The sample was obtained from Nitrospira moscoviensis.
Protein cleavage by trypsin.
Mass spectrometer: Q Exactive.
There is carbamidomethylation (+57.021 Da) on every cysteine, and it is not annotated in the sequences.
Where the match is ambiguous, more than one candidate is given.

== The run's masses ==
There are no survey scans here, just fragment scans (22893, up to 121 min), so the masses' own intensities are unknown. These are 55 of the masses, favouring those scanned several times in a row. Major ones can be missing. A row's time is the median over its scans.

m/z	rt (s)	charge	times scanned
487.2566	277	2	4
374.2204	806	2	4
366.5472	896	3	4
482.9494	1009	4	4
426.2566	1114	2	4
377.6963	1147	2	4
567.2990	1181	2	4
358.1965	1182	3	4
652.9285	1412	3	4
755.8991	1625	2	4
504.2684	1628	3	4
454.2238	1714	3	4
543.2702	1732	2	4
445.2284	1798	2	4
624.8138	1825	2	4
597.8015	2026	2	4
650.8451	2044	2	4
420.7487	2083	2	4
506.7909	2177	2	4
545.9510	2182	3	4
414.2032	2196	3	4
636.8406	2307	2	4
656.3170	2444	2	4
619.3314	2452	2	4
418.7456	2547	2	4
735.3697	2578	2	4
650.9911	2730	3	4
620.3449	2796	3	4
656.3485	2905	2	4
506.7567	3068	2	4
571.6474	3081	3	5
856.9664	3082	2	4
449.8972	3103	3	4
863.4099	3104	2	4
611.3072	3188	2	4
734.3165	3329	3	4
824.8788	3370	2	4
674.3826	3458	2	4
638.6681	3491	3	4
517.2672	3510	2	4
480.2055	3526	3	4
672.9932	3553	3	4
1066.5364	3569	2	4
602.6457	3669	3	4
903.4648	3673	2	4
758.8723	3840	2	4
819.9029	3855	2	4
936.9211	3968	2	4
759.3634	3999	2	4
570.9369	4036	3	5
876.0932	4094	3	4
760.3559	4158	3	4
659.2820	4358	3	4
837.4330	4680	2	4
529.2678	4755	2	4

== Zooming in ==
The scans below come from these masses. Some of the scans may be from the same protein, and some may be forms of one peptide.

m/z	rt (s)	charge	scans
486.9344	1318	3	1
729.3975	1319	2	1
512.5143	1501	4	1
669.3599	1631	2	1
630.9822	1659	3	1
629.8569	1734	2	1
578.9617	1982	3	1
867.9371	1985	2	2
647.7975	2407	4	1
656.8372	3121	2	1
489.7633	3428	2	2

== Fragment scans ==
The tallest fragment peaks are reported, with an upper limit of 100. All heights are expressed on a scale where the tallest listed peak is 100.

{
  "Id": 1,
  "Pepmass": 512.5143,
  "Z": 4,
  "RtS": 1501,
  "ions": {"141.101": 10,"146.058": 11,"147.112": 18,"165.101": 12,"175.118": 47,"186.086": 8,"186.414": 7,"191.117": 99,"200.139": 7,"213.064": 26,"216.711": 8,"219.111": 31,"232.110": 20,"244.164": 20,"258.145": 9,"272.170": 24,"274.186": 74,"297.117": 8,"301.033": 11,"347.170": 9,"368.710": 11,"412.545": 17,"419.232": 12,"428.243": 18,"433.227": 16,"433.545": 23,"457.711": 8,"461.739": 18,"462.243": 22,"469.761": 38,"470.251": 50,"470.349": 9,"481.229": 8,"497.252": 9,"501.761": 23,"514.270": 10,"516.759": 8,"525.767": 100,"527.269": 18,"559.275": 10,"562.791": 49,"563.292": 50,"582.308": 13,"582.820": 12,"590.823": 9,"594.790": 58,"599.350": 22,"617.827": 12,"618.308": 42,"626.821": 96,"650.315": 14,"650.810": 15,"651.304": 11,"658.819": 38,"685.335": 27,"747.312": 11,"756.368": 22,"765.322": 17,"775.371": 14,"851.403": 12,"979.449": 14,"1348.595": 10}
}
Proposed peptide: RIITDHEGQIQAGNNQPR
Conf.: firm
Annotation: 525.767 (b9^2+), 563.292 (y10^2+), 175.118 (y1), 685.335 (y6), 272.170 (y2), 599.350 (b5), 756.368 (y7), 461.739 (b8^2+), 433.227 (b7^2+), 582.308 (b10^2+), 368.710 (b6^2+), 514.270 (y4), 516.759 (b9-H2O^2+)

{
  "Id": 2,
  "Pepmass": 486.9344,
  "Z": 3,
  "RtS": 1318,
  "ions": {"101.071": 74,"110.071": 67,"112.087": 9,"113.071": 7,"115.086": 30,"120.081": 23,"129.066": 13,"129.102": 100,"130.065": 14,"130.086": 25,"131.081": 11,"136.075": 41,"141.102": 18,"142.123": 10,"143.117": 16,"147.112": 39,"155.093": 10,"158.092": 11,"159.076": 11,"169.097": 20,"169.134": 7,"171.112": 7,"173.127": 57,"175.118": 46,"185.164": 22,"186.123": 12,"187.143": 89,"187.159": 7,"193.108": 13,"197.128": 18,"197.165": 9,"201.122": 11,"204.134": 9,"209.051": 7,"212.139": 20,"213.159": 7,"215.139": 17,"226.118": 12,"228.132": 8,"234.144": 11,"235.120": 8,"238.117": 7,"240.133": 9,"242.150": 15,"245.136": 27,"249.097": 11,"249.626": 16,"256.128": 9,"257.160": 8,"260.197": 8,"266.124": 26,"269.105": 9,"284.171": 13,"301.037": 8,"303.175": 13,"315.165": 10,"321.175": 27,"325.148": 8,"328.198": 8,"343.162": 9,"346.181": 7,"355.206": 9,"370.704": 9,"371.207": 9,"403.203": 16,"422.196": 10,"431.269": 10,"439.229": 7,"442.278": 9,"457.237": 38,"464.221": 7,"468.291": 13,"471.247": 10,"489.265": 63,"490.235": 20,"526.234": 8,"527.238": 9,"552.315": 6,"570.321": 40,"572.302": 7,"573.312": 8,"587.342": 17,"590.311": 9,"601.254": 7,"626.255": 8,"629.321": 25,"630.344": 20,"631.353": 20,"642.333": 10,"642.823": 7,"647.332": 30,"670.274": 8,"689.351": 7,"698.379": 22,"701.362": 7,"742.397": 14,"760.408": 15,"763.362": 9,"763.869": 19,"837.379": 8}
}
Proposed peptide: KQAEIQLGTPASSK selected as M+1
Conf.: firm
Annotation: 129.102 (y1-H2O), 101.071 (immonium Q), 489.265 (y5), 570.321 (b5), 147.112 (y1), 457.237 (b4), 647.332 (y7), 321.175 (y3), 245.136 (y5^2+), 130.086 (y1-NH3), 629.321 (y7-H2O), 120.081 (b2-H2O^2+), 698.379 (b6), 760.408 (y8), 234.144 (y2), 315.165 (y7-H2O^2+), 590.311 (y6), 256.128 (int(GTP)), 240.133 (b2-NH3), 343.162 (int(PASS)), 257.160 (b2), 328.198 (b3), 439.229 (b4-H2O), 572.302 (y6-H2O), 238.117 (int(GTP-H2O)), 552.315 (b5-H2O)

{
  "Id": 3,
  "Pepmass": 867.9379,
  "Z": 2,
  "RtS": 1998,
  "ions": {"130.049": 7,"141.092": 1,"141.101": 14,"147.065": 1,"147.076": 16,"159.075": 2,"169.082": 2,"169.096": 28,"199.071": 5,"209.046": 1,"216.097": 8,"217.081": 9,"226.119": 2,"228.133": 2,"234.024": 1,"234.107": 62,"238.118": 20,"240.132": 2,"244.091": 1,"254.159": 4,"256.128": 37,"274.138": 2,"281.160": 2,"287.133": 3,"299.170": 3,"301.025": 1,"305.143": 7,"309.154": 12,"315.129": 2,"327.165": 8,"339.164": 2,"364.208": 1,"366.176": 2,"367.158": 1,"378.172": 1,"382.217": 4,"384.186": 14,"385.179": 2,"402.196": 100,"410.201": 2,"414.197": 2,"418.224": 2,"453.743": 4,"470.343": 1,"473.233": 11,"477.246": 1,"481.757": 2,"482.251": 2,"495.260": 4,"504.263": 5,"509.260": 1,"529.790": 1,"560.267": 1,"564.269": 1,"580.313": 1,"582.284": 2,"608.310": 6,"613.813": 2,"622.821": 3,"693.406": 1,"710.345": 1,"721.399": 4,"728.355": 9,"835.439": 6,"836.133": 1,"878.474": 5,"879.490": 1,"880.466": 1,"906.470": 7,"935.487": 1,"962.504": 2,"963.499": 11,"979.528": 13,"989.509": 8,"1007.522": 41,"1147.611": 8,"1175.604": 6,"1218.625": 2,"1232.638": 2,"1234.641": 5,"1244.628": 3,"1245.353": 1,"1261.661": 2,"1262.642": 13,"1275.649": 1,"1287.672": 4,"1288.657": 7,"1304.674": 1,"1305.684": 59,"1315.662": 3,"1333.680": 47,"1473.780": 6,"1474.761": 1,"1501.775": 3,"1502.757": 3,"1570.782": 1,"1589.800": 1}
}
Proposed peptide: RPQPEINATPASAPASQ
Conf.: firm
Annotation: 402.196 (y4), 234.107 (y2), 1305.684 (a13), 1333.680 (b13), 1007.522 (b9), 256.128 (int(PAS)), 169.096 (int(PA)), 238.118 (int(PAS-H2O)), 147.076 (y1), 384.186 (y4-H2O), 141.101 (int(PA-CO)), 1262.642 (b12), 979.528 (a9), 473.233 (y5), 728.355 (y8), 217.081 (y2-NH3), 1147.611 (a11), 216.097 (y2-H2O), 989.509 (b9-H2O), 327.165 (int(PASA)), 906.470 (b8), 305.143 (y3), 130.049 (y1-NH3), 1175.604 (b11), 835.439 (b7), 1473.780 (a15), 608.310 (b5), 878.474 (a8), 504.263 (b9^2+), 1234.641 (a12), 495.260 (b9-H2O^2+), 721.399 (b6), 254.159 (b2), 382.217 (b3), 453.743 (b8^2+), 1315.662 (b13-H2O), 1244.628 (b12-H2O), 287.133 (y3-H2O), 1501.775 (b15), 299.170 (int(INA)), 622.821 (b12-H2O^2+), 159.075 (int(AS)), 228.133 (int(IN)), 240.132 (int(APA)), 226.119 (int(PQ)), 710.345 (y8-H2O), 1570.782 (b16-H2O), 580.313 (a5), 560.267 (y6), 693.406 (a6), 364.208 (b3-H2O)

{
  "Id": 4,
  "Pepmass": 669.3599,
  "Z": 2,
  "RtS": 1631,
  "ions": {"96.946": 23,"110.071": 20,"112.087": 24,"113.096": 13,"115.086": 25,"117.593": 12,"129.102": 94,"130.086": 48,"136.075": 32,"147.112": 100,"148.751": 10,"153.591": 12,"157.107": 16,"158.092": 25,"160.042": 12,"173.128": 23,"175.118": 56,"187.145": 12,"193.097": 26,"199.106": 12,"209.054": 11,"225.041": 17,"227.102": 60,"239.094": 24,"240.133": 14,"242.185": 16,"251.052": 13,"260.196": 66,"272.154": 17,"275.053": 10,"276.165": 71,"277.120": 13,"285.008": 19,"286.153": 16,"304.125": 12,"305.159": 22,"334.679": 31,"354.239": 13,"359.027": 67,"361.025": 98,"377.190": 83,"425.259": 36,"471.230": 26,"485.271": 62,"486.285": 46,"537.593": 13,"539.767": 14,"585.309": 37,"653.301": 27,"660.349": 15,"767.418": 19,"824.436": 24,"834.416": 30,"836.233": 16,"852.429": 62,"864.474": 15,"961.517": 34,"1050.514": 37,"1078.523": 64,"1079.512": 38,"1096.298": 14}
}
Proposed peptide: GYRPPPPSPELK
Conf.: firm
Annotation: 147.112 (y1), 129.102 (y1-H2O), 377.190 (b3), 260.196 (y2), 1078.523 (b10), 852.429 (b8), 130.086 (y1-NH3), 486.285 (y4), 961.517 (y9), 136.075 (immonium Y), 334.679 (b6^2+), 834.416 (b8-H2O), 193.097 (a2), 112.087 (immonium R-NH3), 824.436 (a8), 767.418 (y7), 242.185 (y2-H2O), 864.474 (y8), 660.349 (p-H2O^2+), 539.767 (b10^2+)

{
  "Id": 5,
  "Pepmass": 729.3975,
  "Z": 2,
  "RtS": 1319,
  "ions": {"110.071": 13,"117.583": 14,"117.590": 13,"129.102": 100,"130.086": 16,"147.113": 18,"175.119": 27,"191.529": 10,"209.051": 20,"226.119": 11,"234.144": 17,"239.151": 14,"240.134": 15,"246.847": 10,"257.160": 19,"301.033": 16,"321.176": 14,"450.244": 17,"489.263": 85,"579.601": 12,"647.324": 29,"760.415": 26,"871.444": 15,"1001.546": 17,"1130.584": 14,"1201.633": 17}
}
Proposed peptide: KQAEIQLGTPASSK
Conf.: firm
Annotation: 129.102 (y1-H2O), 489.263 (y5), 647.324 (y7), 760.415 (y8), 257.160 (b2), 147.113 (y1), 1201.633 (y12), 234.144 (y2), 1001.546 (y10), 130.086 (y1-NH3), 871.444 (y9-NH3), 240.134 (b2-NH3), 239.151 (b2-H2O), 1130.584 (y11), 321.176 (y3)

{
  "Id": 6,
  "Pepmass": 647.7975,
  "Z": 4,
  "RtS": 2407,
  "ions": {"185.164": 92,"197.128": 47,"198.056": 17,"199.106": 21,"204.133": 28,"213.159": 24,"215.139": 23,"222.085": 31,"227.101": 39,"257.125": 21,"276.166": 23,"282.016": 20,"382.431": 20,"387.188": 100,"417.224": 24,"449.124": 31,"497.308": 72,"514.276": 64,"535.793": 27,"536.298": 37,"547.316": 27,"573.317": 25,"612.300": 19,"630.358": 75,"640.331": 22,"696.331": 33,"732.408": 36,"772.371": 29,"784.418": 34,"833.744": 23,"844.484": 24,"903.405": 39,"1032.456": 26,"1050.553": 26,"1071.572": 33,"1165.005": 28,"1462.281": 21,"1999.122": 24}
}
Proposed peptide: VLEN(deam)GNKEDTYKYEMGNSPNGAR selected as M+1
Conf.: fair
Alternatives: VLENGN(deam)KEDTYKYEMGNSPNGAR selected as M+1, speculative
Annotation for the first candidate: 185.164 (a2), 514.276 (y5), 903.405 (y9), 772.371 (y8), 1032.456 (y10), 213.159 (b2), 417.224 (y4)

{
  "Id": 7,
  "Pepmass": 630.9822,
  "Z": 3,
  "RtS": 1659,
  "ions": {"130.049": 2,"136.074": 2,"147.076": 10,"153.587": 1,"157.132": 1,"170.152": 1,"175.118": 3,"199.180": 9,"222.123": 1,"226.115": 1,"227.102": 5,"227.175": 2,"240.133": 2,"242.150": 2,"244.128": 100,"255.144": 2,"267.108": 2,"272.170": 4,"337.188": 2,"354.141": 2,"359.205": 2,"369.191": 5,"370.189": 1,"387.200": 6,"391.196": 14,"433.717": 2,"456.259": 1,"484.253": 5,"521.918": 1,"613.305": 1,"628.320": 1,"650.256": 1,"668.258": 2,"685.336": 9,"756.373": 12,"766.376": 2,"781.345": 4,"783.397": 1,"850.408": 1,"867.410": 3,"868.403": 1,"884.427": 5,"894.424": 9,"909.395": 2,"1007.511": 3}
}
Compared with scan 1, this peptide measures about 156.10 Da lighter. Shared peaks include that scan's y1, y2, y6 and y7.
Proposed peptide: IITDHEGQIQAGNNQPR
Conf.: firm
Annotation: 756.373 (y7), 894.424 (b8), 199.180 (a2), 685.336 (y6), 884.427 (y8), 272.170 (y2), 867.410 (y8-NH3), 1007.511 (b9), 175.118 (y1), 227.175 (b2), 354.141 (int(TDH)), 255.144 (y2-NH3), 766.376 (b7), 628.320 (y5), 850.408 (b16-NH3^2+)

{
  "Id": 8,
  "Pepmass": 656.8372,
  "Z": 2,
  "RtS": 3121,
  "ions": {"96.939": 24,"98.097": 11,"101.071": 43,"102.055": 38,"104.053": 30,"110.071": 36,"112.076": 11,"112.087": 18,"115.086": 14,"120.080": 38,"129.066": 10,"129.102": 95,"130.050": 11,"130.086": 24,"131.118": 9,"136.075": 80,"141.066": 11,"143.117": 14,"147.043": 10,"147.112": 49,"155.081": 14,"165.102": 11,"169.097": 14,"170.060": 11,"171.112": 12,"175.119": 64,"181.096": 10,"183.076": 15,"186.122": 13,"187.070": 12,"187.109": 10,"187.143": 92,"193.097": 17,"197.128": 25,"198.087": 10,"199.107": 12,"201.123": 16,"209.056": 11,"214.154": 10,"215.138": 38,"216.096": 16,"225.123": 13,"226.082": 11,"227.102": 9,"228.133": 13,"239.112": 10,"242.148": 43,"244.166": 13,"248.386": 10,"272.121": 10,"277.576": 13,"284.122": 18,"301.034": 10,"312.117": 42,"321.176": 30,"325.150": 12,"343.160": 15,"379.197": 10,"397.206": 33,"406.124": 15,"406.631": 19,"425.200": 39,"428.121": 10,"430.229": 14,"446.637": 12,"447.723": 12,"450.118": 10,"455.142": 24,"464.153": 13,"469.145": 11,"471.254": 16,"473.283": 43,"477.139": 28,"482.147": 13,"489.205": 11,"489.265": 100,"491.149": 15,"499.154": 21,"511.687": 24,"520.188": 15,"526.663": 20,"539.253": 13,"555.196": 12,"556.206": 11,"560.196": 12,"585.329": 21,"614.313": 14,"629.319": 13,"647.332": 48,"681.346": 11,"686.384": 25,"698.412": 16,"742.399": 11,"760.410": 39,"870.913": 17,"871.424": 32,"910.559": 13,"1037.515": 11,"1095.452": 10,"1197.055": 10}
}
Against scan 5, the neutral mass is about 145.12 Da lighter. Shared peaks include scan 5's y1, y3, y5, y7 and y8.
Proposed peptide: (pyro)-QAEIQLGTPASSK
Conf.: firm
Annotation: 489.265 (y5), 129.102 (y1-H2O), 147.112 (y1), 647.332 (y7), 101.071 (immonium Q), 312.117 (b3), 425.200 (b4), 760.410 (y8), 102.055 (immonium E), 397.206 (a4), 321.176 (y3), 130.086 (y1-NH3), 284.122 (a3), 471.254 (y5-H2O), 343.160 (int(PASS)), 183.076 (b2), 155.081 (a2), 629.319 (y7-H2O), 742.399 (y8-H2O)

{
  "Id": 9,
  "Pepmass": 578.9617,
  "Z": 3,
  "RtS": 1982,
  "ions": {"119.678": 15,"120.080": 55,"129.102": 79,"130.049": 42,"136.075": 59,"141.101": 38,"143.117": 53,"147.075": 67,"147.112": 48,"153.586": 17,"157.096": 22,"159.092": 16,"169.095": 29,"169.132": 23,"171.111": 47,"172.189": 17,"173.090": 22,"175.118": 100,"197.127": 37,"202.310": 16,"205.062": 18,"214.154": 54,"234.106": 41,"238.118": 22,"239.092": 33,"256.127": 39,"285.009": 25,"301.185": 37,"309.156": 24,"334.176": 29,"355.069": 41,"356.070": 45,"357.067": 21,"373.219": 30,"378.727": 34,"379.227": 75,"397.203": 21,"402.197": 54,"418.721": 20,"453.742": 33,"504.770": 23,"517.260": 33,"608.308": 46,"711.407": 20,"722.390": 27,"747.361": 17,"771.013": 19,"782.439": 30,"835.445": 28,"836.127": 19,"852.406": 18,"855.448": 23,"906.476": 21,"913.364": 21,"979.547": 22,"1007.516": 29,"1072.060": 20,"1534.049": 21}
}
The same neutral mass as scan 3, at another charge and at about the same time. Shared peaks include that scan's b5, b7, b8, b8^2+, b9, y1, y2 and y4.
Proposed peptide: RPQPEINATPASAPASQ
Conf.: good
Annotation: 147.075 (y1), 402.197 (y4), 608.308 (b5), 130.049 (y1-NH3), 234.106 (y2), 453.742 (b8^2+), 1007.516 (b9), 835.445 (b7), 906.476 (b8)

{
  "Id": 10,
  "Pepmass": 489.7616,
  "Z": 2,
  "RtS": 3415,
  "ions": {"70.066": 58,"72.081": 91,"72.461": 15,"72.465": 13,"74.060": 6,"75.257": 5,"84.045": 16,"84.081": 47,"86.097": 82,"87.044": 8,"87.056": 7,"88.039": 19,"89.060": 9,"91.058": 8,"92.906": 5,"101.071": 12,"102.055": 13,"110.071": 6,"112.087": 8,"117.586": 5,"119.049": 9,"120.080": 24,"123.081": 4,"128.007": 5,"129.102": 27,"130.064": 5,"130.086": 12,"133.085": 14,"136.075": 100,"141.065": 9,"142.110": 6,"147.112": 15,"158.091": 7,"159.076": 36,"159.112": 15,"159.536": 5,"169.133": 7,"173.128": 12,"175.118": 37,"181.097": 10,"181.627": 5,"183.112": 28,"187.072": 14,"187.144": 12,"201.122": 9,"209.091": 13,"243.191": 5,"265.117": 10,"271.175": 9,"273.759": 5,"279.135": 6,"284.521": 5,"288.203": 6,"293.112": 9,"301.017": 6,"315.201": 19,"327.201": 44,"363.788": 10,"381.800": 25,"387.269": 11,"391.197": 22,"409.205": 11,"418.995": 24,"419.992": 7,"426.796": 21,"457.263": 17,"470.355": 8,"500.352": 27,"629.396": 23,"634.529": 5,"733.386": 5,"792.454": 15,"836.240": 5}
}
Proposed peptide: DAYELVLR
Conf.: good
Annotation: 136.075 (immonium Y), 72.081 (immonium V), 86.097 (immonium L/I), 175.118 (y1), 159.076 (a2), 500.352 (y4), 629.396 (y5), 88.039 (a1), 315.201 (y5^2+), 84.045 (immonium E-H2O), 792.454 (y6), 187.072 (b2), 102.055 (immonium E), 387.269 (y3), 265.117 (int(YE-CO)), 293.112 (int(YE)), 271.175 (y2-NH3), 112.087 (immonium R-NH3), 158.091 (y1-NH3), 288.203 (y2)

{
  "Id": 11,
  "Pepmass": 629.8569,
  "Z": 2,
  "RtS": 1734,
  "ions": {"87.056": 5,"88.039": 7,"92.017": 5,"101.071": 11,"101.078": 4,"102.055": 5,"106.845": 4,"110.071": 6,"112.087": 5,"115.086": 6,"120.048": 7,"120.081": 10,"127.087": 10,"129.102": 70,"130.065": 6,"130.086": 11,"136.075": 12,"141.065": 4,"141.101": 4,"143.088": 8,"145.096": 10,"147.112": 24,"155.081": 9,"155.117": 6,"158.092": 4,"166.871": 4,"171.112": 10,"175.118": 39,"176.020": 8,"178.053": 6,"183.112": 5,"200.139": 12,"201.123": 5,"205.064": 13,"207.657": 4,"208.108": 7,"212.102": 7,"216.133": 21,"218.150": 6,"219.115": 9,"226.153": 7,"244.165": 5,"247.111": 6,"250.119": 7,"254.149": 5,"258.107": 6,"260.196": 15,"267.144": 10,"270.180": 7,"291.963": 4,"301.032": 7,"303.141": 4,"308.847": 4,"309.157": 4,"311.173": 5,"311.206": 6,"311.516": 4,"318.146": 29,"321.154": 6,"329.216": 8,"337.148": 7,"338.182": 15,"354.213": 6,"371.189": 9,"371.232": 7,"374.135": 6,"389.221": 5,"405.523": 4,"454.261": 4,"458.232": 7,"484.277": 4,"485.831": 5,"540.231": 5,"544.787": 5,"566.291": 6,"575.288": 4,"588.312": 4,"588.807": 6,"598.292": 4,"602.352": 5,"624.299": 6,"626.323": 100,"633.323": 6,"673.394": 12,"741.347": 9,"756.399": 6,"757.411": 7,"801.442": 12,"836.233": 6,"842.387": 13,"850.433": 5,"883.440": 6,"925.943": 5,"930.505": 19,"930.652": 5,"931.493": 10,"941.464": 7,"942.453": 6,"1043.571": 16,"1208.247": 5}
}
Proposed peptide: SKLEQANISLR
Conf.: firm
Annotation: 175.118 (y1), 216.133 (b2), 930.505 (y8), 1043.571 (y9), 673.394 (y6), 801.442 (y7), 101.071 (immonium Q), 329.216 (b3), 311.206 (b3-H2O), 87.056 (immonium N), 602.352 (y5), 102.055 (immonium E), 112.087 (immonium R-NH3), 158.092 (y1-NH3)

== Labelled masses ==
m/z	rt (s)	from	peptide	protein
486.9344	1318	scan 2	KQAEIQLGTPASSK selected as M+1	Lipoprotein SmpA/OmlA domain-containing protein (A0A0K2GJA1)
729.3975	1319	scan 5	KQAEIQLGTPASSK	Lipoprotein SmpA/OmlA domain-containing protein (A0A0K2GJA1)
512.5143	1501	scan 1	RIITDHEGQIQAGNNQPR	histidine kinase (A0A0K2G9B4)
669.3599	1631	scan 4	GYRPPPPSPELK	Lipoprotein SmpA/OmlA domain-containing protein (A0A0K2GJA1)
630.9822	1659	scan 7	IITDHEGQIQAGNNQPR	histidine kinase (A0A0K2G9B4)
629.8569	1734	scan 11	SKLEQANISLR	histidine kinase (A0A0K2G9B4)
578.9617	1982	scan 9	RPQPEINATPASAPASQ	Lipoprotein SmpA/OmlA domain-containing protein (A0A0K2GJA1)
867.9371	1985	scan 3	RPQPEINATPASAPASQ	Lipoprotein SmpA/OmlA domain-containing protein (A0A0K2GJA1)
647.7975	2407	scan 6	VLEN(deam)GNKEDTYKYEMGNSPNGAR selected as M+1 (uncertain)	Lipoprotein SmpA/OmlA domain-containing protein (A0A0K2GJA1)
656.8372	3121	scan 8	(pyro)-QAEIQLGTPASSK	Lipoprotein SmpA/OmlA domain-containing protein (A0A0K2GJA1)
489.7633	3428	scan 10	DAYELVLR	HicB family protein (A0A0K2GCJ2)

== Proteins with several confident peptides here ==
- Scans 1, 7 and 11: 3 peptides of histidine kinase (NITMOv2_1112, A0A0K2G9B4). These scans cover residues 409-419 and 742-759 of its 769 residues.
- Scans 2, 3, 4, 5, 6, 8 and 9: 5 peptides of Lipoprotein SmpA/OmlA domain-containing protein (NITMOv2_4555, A0A0K2GJA1). These scans cover residues 43-79, 126-137 and 149-165 of its 165 residues.